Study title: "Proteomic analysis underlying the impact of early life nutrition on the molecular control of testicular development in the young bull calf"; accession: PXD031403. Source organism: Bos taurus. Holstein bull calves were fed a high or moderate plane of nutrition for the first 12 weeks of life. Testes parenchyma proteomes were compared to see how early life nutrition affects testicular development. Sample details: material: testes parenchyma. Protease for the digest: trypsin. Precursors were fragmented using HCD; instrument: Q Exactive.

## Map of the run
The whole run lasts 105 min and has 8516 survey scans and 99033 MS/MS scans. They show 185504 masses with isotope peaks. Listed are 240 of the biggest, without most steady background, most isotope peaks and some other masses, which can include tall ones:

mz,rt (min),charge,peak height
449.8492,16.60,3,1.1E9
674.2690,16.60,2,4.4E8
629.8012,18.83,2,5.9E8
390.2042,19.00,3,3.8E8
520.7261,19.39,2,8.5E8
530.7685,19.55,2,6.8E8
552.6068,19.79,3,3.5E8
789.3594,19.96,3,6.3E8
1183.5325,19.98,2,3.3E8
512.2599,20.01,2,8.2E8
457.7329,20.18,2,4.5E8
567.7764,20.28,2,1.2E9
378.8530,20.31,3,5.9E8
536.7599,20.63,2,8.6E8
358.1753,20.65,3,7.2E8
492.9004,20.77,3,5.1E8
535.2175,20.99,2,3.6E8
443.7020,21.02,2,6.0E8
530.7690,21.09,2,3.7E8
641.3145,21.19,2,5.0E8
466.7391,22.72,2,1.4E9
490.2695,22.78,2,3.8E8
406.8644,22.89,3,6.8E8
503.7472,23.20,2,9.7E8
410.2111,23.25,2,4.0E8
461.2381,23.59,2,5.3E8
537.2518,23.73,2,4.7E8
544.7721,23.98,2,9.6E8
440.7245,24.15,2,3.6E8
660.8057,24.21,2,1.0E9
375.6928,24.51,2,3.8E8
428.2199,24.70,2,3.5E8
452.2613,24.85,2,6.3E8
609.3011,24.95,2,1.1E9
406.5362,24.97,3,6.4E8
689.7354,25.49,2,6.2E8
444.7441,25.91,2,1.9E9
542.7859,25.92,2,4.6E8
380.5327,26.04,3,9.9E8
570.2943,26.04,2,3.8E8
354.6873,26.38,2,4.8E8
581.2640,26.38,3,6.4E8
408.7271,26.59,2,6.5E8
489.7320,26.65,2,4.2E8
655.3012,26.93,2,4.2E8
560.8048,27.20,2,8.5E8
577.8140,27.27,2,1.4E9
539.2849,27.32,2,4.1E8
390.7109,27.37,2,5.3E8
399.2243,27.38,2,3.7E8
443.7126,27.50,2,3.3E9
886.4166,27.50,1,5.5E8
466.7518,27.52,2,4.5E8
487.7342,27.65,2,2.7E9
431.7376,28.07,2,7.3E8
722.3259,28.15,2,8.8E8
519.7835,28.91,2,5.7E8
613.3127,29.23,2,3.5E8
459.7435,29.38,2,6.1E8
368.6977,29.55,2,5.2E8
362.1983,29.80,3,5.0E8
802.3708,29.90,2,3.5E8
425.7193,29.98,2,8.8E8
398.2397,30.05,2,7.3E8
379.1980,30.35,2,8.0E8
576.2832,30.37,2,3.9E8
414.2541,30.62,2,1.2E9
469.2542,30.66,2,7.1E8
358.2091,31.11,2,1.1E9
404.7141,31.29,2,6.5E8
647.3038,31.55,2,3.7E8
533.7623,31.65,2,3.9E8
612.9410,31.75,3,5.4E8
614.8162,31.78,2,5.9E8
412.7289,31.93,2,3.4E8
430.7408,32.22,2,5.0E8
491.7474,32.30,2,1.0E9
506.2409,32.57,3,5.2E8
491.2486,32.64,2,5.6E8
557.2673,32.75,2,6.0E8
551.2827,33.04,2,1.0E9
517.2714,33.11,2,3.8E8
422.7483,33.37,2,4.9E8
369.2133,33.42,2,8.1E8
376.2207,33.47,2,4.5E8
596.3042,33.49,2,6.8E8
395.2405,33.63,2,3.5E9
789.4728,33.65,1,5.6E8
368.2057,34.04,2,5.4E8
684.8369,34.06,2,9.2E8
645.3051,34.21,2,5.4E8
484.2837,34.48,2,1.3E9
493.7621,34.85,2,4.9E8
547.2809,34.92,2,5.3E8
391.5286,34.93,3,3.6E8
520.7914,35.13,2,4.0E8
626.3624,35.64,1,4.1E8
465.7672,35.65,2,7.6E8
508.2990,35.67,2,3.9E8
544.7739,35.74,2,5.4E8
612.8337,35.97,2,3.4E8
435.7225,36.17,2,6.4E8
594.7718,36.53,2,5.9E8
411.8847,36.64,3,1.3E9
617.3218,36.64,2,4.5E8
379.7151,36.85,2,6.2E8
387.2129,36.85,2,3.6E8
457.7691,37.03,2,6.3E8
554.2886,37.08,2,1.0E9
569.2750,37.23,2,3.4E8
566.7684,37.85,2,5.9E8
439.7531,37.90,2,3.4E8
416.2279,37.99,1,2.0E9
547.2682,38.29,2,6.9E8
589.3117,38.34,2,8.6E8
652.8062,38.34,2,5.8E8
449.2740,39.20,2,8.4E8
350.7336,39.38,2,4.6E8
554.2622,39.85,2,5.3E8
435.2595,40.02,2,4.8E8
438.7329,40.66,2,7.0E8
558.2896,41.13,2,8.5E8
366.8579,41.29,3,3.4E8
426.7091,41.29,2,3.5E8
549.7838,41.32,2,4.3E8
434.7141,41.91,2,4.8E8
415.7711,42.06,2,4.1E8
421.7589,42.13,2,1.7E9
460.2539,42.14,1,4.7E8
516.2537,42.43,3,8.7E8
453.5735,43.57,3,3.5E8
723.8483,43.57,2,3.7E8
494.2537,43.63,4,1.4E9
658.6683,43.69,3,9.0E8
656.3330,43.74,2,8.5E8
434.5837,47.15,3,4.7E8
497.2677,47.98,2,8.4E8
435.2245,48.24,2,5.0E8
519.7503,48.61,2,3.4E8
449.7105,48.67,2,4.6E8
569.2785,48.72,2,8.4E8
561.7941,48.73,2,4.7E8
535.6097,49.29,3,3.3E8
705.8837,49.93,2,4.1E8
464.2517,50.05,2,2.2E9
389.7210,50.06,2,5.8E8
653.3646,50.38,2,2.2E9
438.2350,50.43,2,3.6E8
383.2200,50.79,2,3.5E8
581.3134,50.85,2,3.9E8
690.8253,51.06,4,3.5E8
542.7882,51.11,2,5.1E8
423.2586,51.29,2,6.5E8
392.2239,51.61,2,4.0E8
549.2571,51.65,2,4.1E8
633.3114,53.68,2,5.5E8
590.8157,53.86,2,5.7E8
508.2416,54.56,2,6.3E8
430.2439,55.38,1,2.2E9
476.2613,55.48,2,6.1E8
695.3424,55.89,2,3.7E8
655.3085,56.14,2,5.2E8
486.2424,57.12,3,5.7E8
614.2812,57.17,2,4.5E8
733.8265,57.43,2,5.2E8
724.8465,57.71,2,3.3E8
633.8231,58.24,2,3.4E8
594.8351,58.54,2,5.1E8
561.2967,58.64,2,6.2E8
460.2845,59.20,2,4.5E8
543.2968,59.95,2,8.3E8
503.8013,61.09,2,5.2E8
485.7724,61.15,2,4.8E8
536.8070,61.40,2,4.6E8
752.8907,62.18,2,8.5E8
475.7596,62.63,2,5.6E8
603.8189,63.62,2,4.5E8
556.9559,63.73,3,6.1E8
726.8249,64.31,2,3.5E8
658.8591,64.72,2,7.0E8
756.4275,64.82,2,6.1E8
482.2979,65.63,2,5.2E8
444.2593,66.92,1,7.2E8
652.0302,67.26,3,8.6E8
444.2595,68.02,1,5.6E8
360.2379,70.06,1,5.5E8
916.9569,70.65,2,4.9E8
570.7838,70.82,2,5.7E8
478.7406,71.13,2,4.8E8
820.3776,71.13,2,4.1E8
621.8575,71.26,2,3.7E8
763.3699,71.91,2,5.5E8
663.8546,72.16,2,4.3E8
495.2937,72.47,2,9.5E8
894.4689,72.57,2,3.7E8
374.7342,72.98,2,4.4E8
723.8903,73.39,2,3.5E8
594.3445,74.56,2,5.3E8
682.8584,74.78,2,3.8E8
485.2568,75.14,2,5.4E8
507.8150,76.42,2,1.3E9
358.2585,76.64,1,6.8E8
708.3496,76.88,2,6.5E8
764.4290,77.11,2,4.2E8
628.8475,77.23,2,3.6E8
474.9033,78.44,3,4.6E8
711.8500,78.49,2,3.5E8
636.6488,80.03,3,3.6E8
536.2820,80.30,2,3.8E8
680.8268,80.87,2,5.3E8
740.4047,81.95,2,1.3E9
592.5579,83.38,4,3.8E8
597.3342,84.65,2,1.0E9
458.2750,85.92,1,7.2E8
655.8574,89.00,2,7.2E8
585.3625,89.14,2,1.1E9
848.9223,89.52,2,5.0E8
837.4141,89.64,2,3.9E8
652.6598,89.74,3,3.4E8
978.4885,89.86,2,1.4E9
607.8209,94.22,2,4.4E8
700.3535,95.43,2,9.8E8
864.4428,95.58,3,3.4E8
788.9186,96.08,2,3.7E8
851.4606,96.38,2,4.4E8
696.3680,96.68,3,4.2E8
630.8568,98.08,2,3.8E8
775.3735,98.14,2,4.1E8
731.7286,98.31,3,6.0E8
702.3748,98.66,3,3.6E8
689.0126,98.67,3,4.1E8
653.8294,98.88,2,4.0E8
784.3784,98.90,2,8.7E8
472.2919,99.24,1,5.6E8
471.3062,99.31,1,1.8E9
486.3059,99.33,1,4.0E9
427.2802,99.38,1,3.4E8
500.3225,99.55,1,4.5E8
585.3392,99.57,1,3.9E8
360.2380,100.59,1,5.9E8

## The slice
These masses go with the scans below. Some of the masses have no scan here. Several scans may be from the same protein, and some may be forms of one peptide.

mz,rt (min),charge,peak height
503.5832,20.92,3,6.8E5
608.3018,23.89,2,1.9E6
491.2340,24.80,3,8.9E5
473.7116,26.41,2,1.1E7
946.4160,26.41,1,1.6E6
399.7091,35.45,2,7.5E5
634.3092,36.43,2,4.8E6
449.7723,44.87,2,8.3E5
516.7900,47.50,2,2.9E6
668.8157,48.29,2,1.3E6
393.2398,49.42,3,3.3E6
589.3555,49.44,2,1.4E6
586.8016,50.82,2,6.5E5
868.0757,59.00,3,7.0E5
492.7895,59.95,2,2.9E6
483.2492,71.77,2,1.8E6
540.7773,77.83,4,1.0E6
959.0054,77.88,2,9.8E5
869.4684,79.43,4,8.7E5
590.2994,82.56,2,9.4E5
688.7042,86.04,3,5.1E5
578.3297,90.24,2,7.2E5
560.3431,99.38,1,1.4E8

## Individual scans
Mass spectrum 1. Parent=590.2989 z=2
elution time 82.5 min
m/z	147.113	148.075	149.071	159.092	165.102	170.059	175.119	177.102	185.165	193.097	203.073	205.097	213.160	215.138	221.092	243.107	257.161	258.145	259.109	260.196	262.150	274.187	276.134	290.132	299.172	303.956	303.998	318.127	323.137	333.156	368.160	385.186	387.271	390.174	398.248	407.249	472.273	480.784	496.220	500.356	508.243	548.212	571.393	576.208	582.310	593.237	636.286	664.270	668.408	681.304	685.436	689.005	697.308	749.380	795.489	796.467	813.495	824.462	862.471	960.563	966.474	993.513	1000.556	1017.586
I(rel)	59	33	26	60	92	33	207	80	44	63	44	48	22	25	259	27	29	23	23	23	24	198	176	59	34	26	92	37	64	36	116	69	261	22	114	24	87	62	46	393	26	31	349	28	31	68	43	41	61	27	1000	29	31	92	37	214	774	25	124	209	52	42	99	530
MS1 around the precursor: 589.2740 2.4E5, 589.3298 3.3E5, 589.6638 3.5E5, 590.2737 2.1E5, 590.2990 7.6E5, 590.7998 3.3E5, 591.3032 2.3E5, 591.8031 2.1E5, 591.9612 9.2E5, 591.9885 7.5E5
Proposed sequence: WMIIQEMTK
Match confidence: probable, 90%
Source protein: NADH-ubiquinone oxidoreductase chain 2 (MT-ND2, P03892)
Ion assignments: 862.471 y7; 749.380 y6; 159.092 immonium W; 147.113 y1; 290.132 a2; 993.513 y8; 318.127 b2; 508.243 y4

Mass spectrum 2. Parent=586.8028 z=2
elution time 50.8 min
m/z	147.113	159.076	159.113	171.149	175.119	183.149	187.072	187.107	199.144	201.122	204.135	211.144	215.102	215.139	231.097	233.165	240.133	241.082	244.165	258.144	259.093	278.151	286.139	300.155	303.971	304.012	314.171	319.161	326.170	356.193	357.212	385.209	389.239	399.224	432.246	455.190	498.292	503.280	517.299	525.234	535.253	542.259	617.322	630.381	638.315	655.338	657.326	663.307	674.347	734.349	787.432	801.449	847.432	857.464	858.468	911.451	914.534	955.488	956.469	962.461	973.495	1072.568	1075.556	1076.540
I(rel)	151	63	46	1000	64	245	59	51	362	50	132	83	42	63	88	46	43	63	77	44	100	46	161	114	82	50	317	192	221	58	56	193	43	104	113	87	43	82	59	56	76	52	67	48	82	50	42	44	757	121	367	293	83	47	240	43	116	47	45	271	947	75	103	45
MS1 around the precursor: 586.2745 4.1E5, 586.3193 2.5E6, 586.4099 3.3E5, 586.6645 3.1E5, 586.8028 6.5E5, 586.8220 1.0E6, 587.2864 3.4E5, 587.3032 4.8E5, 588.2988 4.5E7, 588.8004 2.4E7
Proposed sequence: PLDLAQGAEMK
Match confidence: confident, 99%
Source protein: Oxysterol-binding protein (OSBPL1A, A0A3Q1MG93)
Ion assignments: 962.461 y9; 183.149 a2; 326.170 b3; 147.113 y1; 734.349 y7; 847.432 y8; 211.144 b2; 535.253 y5; 278.151 y2; 663.307 y6

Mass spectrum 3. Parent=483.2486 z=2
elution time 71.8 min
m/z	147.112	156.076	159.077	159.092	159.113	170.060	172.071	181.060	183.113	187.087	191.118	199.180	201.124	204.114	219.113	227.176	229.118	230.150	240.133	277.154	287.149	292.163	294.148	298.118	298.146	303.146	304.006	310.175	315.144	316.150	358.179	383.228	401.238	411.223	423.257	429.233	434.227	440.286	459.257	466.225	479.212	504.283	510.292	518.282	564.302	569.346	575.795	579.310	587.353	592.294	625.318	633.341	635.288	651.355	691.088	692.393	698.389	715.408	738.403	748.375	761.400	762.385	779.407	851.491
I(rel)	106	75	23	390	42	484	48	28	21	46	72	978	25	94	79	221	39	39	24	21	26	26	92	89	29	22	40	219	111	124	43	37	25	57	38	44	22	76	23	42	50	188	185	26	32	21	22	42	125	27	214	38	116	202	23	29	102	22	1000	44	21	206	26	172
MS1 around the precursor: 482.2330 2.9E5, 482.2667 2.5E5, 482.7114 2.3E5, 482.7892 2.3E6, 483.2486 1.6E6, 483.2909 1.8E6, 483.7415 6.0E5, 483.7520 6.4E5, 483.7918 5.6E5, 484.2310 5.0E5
Proposed sequence: WQFPLM(ox)K
Match confidence: confident, 99%
Source protein: NADH-ubiquinone oxidoreductase chain 2 (MT-ND2, P03892)
Ion assignments: 159.092 immonium W; 762.385 y6-17; 651.355 y5; 504.283 y4; 587.353 y5-64; 315.144 b2; 147.112 y1; 294.148 y2; 298.118 b2-17; 440.286 y4-64; 358.179 internal-PLM(ox); 230.150 y2-64; 779.407 y6; 287.149 a2; 715.408 y6-64

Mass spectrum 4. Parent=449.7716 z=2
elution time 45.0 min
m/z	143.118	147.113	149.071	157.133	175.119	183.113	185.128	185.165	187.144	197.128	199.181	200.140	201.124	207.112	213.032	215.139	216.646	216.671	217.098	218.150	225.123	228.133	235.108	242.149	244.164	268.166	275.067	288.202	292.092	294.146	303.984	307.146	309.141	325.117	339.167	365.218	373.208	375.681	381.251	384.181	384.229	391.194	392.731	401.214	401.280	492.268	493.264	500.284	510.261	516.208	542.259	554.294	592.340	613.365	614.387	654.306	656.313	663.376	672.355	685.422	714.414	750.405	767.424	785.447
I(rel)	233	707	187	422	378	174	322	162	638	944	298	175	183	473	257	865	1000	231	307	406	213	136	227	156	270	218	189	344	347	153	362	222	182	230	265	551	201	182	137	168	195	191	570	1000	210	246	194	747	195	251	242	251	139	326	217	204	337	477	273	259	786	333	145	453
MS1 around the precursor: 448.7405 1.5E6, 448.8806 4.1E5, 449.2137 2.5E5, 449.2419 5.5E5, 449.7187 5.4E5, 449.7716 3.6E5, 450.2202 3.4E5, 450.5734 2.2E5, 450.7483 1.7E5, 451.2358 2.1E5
Proposed sequence: LATLVPER
Match confidence: confident, 99%
Source protein: MTOR associated protein, eak-7 homolog (MEAK7, F1MTK2)
Ion assignments: 401.214 y3; 714.414 y6; 500.284 y4; 785.447 y7; 157.133 a2; 175.119 y1; 613.365 y5; 185.128 b2; 268.166 b3-18; 381.251 b4-18

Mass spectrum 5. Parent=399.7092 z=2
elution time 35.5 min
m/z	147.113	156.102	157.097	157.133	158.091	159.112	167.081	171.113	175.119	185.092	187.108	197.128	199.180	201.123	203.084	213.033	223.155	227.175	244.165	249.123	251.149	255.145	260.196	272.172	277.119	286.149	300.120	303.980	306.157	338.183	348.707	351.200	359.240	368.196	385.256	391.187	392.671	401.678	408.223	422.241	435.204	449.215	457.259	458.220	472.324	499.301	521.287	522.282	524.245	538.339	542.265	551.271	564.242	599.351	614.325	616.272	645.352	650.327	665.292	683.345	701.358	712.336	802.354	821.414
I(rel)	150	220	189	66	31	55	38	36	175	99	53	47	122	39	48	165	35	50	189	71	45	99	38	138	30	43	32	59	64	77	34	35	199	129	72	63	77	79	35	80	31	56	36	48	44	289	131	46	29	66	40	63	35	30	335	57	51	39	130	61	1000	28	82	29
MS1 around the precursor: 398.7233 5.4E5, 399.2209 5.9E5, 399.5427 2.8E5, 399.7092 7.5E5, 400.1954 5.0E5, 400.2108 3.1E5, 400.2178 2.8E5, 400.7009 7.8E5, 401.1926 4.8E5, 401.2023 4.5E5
Proposed sequence: PSDNLPR
Match confidence: confident, 99%
Source protein: 2',3'-cyclic-nucleotide 3'-phosphodiesterase (CNP, P06623)
Ion assignments: 701.358 y6; 614.325 y5; 499.301 y4; 157.097 a2; 175.119 y1; 272.172 y2; 255.145 y2-17; 185.092 b2; 385.256 y3; 683.345 y6-18; 167.081 b2-18; 300.120 b3; 158.091 y1-17

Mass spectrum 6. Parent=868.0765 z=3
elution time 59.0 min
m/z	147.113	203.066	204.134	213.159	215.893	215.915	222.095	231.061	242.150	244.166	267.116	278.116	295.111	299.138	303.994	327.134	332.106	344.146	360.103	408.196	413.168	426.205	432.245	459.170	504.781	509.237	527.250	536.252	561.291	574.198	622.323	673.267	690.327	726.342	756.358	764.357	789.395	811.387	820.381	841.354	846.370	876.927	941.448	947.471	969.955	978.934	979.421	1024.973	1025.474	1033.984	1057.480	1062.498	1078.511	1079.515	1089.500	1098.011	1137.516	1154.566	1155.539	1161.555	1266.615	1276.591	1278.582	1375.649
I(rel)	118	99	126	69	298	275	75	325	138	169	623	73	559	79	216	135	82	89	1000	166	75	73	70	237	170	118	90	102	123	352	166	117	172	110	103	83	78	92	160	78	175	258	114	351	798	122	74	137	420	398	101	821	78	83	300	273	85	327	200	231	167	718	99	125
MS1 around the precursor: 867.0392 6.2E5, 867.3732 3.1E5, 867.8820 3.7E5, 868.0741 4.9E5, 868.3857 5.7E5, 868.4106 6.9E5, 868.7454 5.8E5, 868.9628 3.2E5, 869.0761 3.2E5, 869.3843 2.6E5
Proposed sequence: MYLQQGELEEEEDERGPTPPVR
Match confidence: probable, 90%
Source protein: Roundabout guidance receptor 1 (ROBO1, A0AAA9SYD9)
Ion assignments: 969.955 y17(2+); 267.116 a2; 295.111 b2; 1025.474 y18-17(2+); 1033.984 y18(2+); 1154.566 y20(2+); 1089.500 y19-17(2+); 1098.011 y19(2+); 876.927 y15(2+); 504.781 y9(2+); 408.196 b3; 820.381 y14(2+); 1024.973 y18-18(2+); 941.448 y16(2+); 536.252 b4; 811.387 y14-18(2+)

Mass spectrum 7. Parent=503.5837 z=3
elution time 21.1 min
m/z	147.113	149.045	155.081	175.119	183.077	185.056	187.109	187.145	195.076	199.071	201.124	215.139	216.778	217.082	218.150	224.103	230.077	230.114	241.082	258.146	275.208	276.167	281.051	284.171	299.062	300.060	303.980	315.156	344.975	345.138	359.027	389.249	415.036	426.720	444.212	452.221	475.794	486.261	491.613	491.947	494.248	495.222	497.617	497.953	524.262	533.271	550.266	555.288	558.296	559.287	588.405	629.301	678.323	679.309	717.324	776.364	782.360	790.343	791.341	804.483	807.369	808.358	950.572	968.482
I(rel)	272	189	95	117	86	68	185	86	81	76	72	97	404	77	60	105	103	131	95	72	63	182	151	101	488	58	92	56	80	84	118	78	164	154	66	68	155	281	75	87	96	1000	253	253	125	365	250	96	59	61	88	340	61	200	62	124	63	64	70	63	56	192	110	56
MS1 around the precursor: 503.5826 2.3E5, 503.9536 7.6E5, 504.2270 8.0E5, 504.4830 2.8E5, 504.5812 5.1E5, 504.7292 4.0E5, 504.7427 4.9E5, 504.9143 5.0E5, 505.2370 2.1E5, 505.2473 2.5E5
Proposed sequence: TQDVPPTSQGVDHK
Match confidence: probable, 90%
Source protein: Roundabout guidance receptor 1 (ROBO1, A0AAA9SYD9)
Ion assignments: 533.271 y10(2+); 147.113 y1; 230.114 b2; 524.262 y10-18(2+); 284.171 y2; 555.288 y5; 345.138 b3; 444.212 b4; 968.482 y9

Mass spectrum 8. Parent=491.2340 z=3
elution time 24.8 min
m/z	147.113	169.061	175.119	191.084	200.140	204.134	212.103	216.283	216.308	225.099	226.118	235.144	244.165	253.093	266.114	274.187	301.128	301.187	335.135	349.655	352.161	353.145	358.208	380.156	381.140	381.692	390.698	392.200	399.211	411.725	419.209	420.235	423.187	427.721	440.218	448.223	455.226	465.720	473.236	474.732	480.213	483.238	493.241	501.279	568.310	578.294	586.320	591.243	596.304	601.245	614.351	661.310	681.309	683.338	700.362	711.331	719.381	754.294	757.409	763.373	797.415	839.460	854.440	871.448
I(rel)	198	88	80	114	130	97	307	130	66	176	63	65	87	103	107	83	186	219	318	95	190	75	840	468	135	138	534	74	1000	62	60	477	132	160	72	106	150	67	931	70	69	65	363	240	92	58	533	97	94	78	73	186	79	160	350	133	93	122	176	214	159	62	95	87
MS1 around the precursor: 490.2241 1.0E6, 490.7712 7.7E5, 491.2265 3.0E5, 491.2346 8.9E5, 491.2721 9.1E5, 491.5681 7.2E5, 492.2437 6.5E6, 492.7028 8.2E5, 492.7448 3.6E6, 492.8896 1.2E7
Proposed sequence: HDPHNPLC(cam)PGATR
Match confidence: probable, 90%
Source protein: Galactose-1-phosphate uridylyltransferase (GALT, A0AAF6DM13)
Ion assignments: 501.279 y5; 301.128 b5(2+); 661.310 y6; 225.099 a2; 253.093 b2; 349.655 b6(2+); 871.448 y8; 175.119 y1; 601.245 b5

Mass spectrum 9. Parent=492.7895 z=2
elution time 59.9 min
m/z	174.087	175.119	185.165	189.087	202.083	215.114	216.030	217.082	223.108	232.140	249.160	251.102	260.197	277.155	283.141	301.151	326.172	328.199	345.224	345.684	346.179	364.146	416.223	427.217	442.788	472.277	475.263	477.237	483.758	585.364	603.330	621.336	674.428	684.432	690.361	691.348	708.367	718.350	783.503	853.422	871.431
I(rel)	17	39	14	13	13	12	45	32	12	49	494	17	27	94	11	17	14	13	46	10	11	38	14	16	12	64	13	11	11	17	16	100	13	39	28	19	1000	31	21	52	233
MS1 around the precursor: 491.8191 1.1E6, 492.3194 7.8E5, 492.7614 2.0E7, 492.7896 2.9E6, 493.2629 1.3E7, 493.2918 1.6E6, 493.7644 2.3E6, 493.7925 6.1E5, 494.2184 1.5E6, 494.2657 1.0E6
Proposed sequence: NSVVIPDLK
Match confidence: confident, 99%
Source protein: Roundabout guidance receptor 1 (ROBO1, A0AAA9SYD9)
Ion assignments: 472.277 y4; 684.432 y6; 260.197 y2; 783.503 y7; 301.151 b3; 174.087 a2; 585.364 y5; 326.172 internal-IPD; 202.083 b2; 283.141 b3-18

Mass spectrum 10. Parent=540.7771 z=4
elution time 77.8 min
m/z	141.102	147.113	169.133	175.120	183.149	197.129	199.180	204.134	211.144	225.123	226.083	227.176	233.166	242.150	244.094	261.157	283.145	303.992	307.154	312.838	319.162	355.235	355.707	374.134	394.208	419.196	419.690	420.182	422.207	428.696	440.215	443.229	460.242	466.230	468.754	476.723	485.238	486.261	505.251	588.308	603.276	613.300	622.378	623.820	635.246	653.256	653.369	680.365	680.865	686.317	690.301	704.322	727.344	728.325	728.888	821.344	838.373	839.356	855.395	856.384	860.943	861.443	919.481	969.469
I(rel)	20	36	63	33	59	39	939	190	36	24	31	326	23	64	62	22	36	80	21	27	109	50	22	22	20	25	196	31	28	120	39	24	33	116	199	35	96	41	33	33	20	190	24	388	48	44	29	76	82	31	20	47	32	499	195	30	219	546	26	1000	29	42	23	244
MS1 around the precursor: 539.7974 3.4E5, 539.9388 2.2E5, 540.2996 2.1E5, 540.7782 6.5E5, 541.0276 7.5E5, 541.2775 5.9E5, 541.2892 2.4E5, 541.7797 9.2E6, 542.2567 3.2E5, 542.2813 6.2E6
Proposed sequence: ENPVYTPLYFPEELHRR
Match confidence: confident, 99%
Source protein: Heme oxygenase 1 (HMOX1, Q5E9F2)
Ion assignments: 623.820 y9(2+); 468.754 y7(2+); 728.888 y11(2+); 680.865 y10(2+) isotope; 680.365 y10(2+); 244.094 b2; 704.322 b6; 861.443 y13(2+) isotope; 486.261 y11(3+); 440.215 b4; 460.242 y7-17(2+); 175.120 y1; 226.083 b2-18; 686.317 b6-18; 860.943 y13(2+); 422.207 b4-18; 312.838 y7(3+); 919.481 y7-17; 355.707 y5(2+); 603.276 b5

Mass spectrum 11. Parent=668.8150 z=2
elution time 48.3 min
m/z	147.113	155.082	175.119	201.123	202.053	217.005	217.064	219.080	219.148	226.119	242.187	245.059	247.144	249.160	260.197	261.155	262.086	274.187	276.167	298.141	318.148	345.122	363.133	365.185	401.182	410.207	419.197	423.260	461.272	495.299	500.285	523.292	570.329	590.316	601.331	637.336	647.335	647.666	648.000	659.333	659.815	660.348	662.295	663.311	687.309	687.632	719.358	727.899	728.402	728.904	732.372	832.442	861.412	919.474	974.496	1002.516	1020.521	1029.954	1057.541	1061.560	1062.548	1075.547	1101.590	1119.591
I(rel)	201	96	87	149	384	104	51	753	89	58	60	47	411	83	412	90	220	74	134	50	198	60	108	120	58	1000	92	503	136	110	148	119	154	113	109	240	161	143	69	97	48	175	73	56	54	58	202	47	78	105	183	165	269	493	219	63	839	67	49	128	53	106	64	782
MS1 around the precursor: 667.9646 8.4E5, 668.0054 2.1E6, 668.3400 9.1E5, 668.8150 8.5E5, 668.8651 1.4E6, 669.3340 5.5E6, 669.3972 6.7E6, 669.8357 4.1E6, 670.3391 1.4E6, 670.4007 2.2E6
Proposed sequence: M(ox)NTLEMTPEVR
Match confidence: probable, 90%
Source protein: Heme oxygenase 1 (HMOX1, Q5E9F2)
Ion assignments: 861.412 y7; 262.086 b2; 974.496 y8; 732.372 y6; 500.285 y4; 601.331 y5; 363.133 b3; 1075.547 y9; 175.119 y1; 274.187 y2; 345.122 b3-18; 1057.541 y9-18; 659.815 precursor-18(2+); 245.059 b2-17
Likely co-fragmented peptide: AM(ox)VTSLEESLNK [z=2] - 147.113 y1; 219.080 b2; 261.155 y2; 318.148 b3; 419.197 b4; 461.272 y4; 590.316 y5; 719.358 y6; 832.442 y7; 919.474 y8; 1020.521 y9; 1119.591 y10

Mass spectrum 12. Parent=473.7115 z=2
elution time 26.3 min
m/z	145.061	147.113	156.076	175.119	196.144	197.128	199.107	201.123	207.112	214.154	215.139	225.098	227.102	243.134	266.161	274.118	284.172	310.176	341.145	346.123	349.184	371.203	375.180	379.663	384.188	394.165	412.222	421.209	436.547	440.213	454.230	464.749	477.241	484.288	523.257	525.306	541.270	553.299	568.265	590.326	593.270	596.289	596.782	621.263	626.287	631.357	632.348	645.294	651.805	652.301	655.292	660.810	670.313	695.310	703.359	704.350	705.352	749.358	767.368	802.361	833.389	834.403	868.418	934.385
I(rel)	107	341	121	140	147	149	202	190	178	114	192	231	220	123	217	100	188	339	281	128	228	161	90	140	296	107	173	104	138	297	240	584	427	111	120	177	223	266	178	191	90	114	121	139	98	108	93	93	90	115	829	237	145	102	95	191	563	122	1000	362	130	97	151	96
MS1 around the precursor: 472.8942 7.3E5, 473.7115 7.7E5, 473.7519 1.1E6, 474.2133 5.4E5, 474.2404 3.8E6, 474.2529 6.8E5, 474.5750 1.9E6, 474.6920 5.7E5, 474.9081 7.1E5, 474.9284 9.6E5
Proposed sequence: GSFSEEYK
Match confidence: confident, 99%
Source protein: 2',3'-cyclic-nucleotide 3'-phosphodiesterase (CNP, P06623)
Ion assignments: 655.292 y5; 802.361 y6; 147.113 y1; 310.176 y2; 568.265 y4; 145.061 b2; 421.209 y3-18; 274.118 b3-18
Likely co-fragmented peptide: LPENVTPEEQHK [z=3] - 284.172 y2; 454.230 b4; 541.270 y4; 553.299 b5; 670.313 y5; 767.368 y6; 868.418 y7

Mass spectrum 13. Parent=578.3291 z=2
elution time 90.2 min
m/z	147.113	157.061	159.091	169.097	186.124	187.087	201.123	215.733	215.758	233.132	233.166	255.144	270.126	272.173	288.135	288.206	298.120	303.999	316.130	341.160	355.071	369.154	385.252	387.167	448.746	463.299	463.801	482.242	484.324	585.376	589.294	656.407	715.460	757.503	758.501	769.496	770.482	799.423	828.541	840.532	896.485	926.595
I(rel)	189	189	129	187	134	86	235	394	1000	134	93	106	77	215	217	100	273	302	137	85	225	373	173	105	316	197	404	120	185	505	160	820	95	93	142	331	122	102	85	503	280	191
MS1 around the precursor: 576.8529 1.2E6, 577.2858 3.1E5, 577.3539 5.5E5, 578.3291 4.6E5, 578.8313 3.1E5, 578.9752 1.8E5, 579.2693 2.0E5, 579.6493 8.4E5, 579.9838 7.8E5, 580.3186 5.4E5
Proposed sequence: EWALATVIPR
Match confidence: confident, 99%
Source protein: a variant or close relative of Serine/threonine-protein phosphatase 2A 65 kDa regulatory subunit A alpha isoform (PPP2R1A, Q32PI5)
Ion assignments: 656.407 y6; 585.376 y5; 840.532 y8; 369.154 b3-18; 769.496 y7; 298.120 b2-18; 201.123 internal-TV; 288.135 a2; 272.173 y2; 484.324 y4; 385.252 y3; 316.130 b2; 159.091 immonium W; 482.242 b4-18; 255.144 y2-17; 387.167 b3

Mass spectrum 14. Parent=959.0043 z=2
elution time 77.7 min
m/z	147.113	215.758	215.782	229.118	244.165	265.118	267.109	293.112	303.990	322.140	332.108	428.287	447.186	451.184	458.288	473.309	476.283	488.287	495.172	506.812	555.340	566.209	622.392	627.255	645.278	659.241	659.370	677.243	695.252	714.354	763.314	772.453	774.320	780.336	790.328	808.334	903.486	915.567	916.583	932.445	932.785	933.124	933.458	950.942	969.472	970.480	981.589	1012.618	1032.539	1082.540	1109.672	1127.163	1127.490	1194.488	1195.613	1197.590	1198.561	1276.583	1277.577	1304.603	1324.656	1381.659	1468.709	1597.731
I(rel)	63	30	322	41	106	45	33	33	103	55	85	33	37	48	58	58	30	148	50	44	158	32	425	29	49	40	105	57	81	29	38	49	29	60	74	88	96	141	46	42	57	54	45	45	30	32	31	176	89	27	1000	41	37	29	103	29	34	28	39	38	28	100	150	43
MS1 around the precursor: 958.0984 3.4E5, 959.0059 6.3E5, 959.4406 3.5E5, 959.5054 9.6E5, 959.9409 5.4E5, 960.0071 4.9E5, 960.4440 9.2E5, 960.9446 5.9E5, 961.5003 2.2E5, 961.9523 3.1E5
Proposed sequence: EAYTDDLPPPPVPPPAIK
Match confidence: probable, 90%
Source protein: Roundabout guidance receptor 1 (ROBO1, A0AAA9SYD9)
Ion assignments: 1109.672 y11; 622.392 y6; 1012.618 y10; 555.340 y11(2+); 488.287 internal-PPPPV; 915.567 y9; 808.334 b7; 332.108 internal-TDD; 695.252 b6; 790.328 b7-18; 147.113 y1; 780.336 a7; 458.288 y9(2+); 677.243 b6-18; 495.172 internal-YTDD; 265.118 internal-YT; 506.812 y10(2+); 229.118 internal-DL; 447.186 b4-18; 428.287 y4
Likely co-fragmented peptide: TGYESGEYEMLGEGLGVK [z=2] - 322.140 b3; 451.184 b4; 473.309 y5; 659.370 y7; 772.453 y8; 1032.539 y10; 1381.659 y13; 1597.731 y15

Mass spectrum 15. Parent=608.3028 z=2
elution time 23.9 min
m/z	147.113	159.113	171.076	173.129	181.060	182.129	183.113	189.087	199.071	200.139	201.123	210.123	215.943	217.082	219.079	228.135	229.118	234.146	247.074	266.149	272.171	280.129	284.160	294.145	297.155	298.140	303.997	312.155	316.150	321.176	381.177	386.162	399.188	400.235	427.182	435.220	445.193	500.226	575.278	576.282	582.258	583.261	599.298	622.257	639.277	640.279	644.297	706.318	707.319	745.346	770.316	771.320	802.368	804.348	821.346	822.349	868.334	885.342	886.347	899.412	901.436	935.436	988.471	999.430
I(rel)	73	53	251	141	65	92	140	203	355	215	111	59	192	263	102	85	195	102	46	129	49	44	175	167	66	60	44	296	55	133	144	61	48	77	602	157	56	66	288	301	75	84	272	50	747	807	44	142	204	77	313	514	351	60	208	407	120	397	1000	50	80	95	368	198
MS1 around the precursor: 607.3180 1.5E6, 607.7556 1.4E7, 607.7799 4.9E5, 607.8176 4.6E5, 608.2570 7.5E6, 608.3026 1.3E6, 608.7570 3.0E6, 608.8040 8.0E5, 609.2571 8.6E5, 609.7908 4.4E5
Proposed sequence: QVSVGTEDQPR
Match confidence: probable, 90%
Source protein: MARVEL domain-containing protein (LOC100298453, A0AAA9TP31)
Ion assignments: 988.471 y9; 802.368 y7; 599.298 precursor-18(2+); 200.139 a2; 228.135 b2; 901.436 y8; 400.235 y3; 745.346 y6; 297.155 b3-18; 298.140 b3-17; 210.123 b2-18; 272.171 y2; 644.297 y5
Likely co-fragmented peptide: ESIDMGM(ox)NSSK [z=2] - 147.113 y1; 217.082 b2; 234.146 y2; 321.176 y3; 435.220 y4; 445.193 b4; 582.258 y5; 639.277 y6; 770.316 y7; 885.342 y8

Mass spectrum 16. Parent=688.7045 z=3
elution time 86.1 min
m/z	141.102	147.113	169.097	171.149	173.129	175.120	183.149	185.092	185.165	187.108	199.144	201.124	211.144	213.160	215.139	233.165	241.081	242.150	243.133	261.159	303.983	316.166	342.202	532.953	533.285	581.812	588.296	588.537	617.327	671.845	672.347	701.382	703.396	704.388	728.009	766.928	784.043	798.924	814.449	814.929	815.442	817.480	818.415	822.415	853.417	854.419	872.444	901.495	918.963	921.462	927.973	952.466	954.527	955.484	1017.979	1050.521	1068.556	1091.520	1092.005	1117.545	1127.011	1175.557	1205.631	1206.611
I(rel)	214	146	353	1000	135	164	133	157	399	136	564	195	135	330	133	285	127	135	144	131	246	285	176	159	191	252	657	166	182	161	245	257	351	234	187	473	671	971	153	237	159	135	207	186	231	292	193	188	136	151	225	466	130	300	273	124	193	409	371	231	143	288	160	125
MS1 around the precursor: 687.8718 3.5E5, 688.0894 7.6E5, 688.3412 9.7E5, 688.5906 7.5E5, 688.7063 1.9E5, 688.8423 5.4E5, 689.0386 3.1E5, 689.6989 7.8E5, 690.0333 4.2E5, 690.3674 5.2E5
Proposed sequence: LNHQESLVELSLLPDATGK
Match confidence: probable, 90%
Source protein: Protein RRP5 homolog (PDCD11, A7MB10)
Ion assignments: 588.296 y6; 701.382 y7; 901.495 y9; 822.415 b7; 921.462 b8; 147.113 y1; 187.108 y2-17; 1050.521 b9

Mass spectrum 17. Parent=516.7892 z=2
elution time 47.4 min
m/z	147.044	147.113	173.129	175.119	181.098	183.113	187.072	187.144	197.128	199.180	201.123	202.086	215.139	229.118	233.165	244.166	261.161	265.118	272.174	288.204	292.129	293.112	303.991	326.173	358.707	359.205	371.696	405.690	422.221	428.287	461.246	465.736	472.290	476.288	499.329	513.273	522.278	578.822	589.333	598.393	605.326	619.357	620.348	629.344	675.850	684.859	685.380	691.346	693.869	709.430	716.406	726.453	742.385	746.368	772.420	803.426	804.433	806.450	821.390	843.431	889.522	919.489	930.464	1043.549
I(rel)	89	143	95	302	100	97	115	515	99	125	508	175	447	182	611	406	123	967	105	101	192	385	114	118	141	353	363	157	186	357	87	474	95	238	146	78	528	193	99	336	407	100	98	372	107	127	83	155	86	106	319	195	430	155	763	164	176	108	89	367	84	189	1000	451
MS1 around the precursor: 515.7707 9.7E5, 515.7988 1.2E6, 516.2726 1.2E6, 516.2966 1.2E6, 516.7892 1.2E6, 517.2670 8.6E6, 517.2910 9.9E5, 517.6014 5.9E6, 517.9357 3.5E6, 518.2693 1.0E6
Proposed sequence: LFSEQPLAK
Match confidence: confident, 99%
Source protein: Small ribosomal subunit protein mS33 (MRPS33, P82926)
Ion assignments: 772.420 y7; 233.165 a2; 201.123 y2-17; 428.287 y4; 919.489 y8; 147.113 y1; 261.161 b2
Likely co-fragmented peptide: YETLISTHESTIR [z=3] - 175.119 y1; 288.204 y2; 293.112 b2; 605.326 y5; 742.385 y6; 843.431 y7; 930.464 y8; 1043.549 y9

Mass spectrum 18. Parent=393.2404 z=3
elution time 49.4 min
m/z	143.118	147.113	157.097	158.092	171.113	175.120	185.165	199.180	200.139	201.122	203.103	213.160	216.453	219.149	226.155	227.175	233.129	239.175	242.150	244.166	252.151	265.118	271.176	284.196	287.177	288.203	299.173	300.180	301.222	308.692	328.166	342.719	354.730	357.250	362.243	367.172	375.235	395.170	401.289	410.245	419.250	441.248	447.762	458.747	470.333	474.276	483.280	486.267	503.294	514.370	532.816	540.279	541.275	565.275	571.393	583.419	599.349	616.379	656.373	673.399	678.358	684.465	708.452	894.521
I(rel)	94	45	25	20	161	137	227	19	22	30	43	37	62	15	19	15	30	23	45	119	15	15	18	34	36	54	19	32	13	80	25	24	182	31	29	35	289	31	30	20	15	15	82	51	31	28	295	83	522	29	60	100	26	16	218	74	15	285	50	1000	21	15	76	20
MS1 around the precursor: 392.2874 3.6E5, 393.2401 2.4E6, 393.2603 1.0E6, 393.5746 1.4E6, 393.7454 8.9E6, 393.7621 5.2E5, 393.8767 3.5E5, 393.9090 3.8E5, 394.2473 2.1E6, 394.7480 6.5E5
Proposed sequence: LVAGEHGLIIR
Match confidence: confident, 99%
Source protein: Nardilysin (NRDC, A0A3Q1LY70)
Ion assignments: 483.280 y9(2+); 185.165 a2; 571.393 y5; 354.730 y6(2+); 175.120 y1; 447.762 y8(2+); 708.452 y6; 532.816 y10(2+); 288.203 y2; 213.160 b2; 284.196 b3; 395.170 internal-AGEH; 401.289 y3; 514.370 y4; 474.276 y9-18(2+); 158.092 y1-17; 410.245 y7-18(2+); 894.521 y8; 271.176 y2-17; 419.250 y7(2+)

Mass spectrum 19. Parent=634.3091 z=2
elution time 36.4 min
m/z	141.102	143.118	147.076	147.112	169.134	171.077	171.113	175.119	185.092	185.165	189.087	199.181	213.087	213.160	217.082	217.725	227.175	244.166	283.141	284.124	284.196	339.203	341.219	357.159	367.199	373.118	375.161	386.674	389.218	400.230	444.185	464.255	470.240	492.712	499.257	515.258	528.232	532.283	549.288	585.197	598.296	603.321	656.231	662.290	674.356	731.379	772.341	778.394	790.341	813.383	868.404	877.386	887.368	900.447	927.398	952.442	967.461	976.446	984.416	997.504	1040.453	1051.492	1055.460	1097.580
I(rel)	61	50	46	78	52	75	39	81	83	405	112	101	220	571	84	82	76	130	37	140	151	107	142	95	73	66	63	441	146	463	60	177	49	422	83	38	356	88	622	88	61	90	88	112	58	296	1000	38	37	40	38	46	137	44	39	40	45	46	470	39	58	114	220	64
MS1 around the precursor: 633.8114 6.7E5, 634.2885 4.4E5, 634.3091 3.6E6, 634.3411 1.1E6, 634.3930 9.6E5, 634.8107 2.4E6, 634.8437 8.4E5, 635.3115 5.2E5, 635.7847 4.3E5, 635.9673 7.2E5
Proposed sequence: LVAPDPC(cam)DPQR
Match confidence: confident, 99%
Source protein: PRA1 family protein 2 (PRAF2, Q2KHX3)
Ion assignments: 772.341 y6; 213.160 b2; 984.416 y8; 400.230 y3; 386.674 y6(2+); 492.712 y8(2+); 185.165 a2; 528.232 y9(2+); 1055.460 y9; 213.087 internal-PD; 284.196 b3; 284.124 internal-APD; 887.368 y7; 585.197 internal-PDPC(cam)D; 185.092 internal-PD-28; 175.119 y1; 373.118 internal-DPC(cam); 444.185 y7(2+); 143.118 internal-VA-28; 171.113 internal-VA; 515.258 y4

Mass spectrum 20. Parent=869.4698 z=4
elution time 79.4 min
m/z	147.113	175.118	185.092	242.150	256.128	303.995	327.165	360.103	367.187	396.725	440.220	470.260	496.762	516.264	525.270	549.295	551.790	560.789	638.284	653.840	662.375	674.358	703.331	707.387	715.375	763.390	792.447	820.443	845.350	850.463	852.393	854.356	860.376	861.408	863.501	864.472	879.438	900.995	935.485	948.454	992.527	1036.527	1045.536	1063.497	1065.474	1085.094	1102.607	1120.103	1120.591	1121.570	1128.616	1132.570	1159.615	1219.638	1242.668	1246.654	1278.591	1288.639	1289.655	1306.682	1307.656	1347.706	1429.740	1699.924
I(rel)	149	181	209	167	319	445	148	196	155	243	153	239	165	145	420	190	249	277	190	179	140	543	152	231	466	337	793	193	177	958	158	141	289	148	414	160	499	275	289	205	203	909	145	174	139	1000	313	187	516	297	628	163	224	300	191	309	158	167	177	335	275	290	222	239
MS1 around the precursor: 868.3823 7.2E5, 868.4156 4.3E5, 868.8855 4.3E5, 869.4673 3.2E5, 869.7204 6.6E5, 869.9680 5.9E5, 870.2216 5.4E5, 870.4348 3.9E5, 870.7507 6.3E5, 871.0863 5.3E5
Proposed sequence: AHSSPASLQLGAVSPGTLTPTGVVSGPAAAPAAQHLR
Match confidence: probable, 90%
Source protein: Transcriptional coactivator YAP1 (YAP1, F1MK73)
Ion assignments: 1085.094 y23(2+); 850.463 y18(2+); 792.447 y7; 1128.616 y24(2+); 1120.591 b12; 879.438 b9; 525.270 b11(2+); 1306.682 b14; 256.128 internal-SPA; 1102.607 y11; 1246.654 y13; 1219.638 b13; 560.789 b12(2+); 900.995 y19(2+); 551.790 b12-18(2+); 396.725 y7(2+); 470.260 internal-PGTLT; 1699.924 y18; 1159.615 y12; 185.092 internal-SP; 992.527 b10; 638.284 b7; 1120.103 y24-17(2+); 175.118 y1; 653.840 b14(2+); 1289.655 b14-17; 242.150 internal-LQ; 496.762 b10(2+); 367.187 b8-18(2+); 440.220 b9(2+); 861.408 b9-18; 516.264 b11-18(2+)
Likely co-fragmented peptide: EFDPTITDASLSLSSR [z=2] - 549.295 y5; 703.331 b6; 1036.527 y10; 1347.706 y13

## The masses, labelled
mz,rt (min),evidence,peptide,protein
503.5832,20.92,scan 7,TQDVPPTSQGVDHK,ROBO1
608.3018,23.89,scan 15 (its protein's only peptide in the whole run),QVSVGTEDQPR,MARVEL domain-containing protein (A0AAA9TP31) (rests on one peptide)
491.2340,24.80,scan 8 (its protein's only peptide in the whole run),HDPHNPLC(cam)PGATR,GALT (rests on one peptide)
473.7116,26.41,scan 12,GSFSEEYK,CNP
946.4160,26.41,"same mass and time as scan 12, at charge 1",GSFSEEYK,CNP
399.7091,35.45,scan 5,PSDNLPR,CNP
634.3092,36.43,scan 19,LVAPDPC(cam)DPQR,PRAF2
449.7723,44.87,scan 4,LATLVPER,MEAK7
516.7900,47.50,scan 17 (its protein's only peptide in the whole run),LFSEQPLAK,MRPS33 (rests on one peptide)
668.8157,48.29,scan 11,M(ox)NTLEMTPEVR,HMOX1
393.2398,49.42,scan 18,LVAGEHGLIIR,NRDC
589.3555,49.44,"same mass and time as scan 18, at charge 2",LVAGEHGLIIR,NRDC
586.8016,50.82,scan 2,PLDLAQGAEMK,OSBPL1A
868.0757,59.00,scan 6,MYLQQGELEEEEDERGPTPPVR,ROBO1
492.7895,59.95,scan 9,NSVVIPDLK,ROBO1
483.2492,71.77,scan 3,WQFPLM(ox)K,MT-ND2
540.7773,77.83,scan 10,ENPVYTPLYFPEELHRR,HMOX1
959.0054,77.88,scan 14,EAYTDDLPPPPVPPPAIK,ROBO1
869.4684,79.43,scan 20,AHSSPASLQLGAVSPGTLTPTGVVSGPAAAPAAQHLR,YAP1
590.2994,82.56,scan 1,WMIIQEMTK,MT-ND2
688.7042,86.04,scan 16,LNHQESLVELSLLPDATGK,PDCD11
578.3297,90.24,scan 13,EWALATVIPR,a variant or close relative of PPP2R1A
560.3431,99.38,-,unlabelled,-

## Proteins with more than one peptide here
- Scans 1 and 3: 2 peptides of NADH-ubiquinone oxidoreductase chain 2 (MT-ND2, P03892). These scans cover residues 264-272 and 315-321 of its 347 residues.
- Scans 5 and 12: 2 peptides of 2',3'-cyclic-nucleotide 3'-phosphodiesterase (CNP, P06623). These scans cover residues 74-81 and 298-304 of its 400 residues.
- Scans 6, 7, 9 and 14: 4 peptides of Roundabout guidance receptor 1 (ROBO1, A0AAA9SYD9). These scans cover residues 657-670, 737-745, 1226-1247 and 1477-1494 of its 1653 residues.
- Scans 10 and 11: 2 peptides of Heme oxygenase 1 (HMOX1, Q5E9F2). These scans cover residues 71-87 and 187-197 of its 289 residues.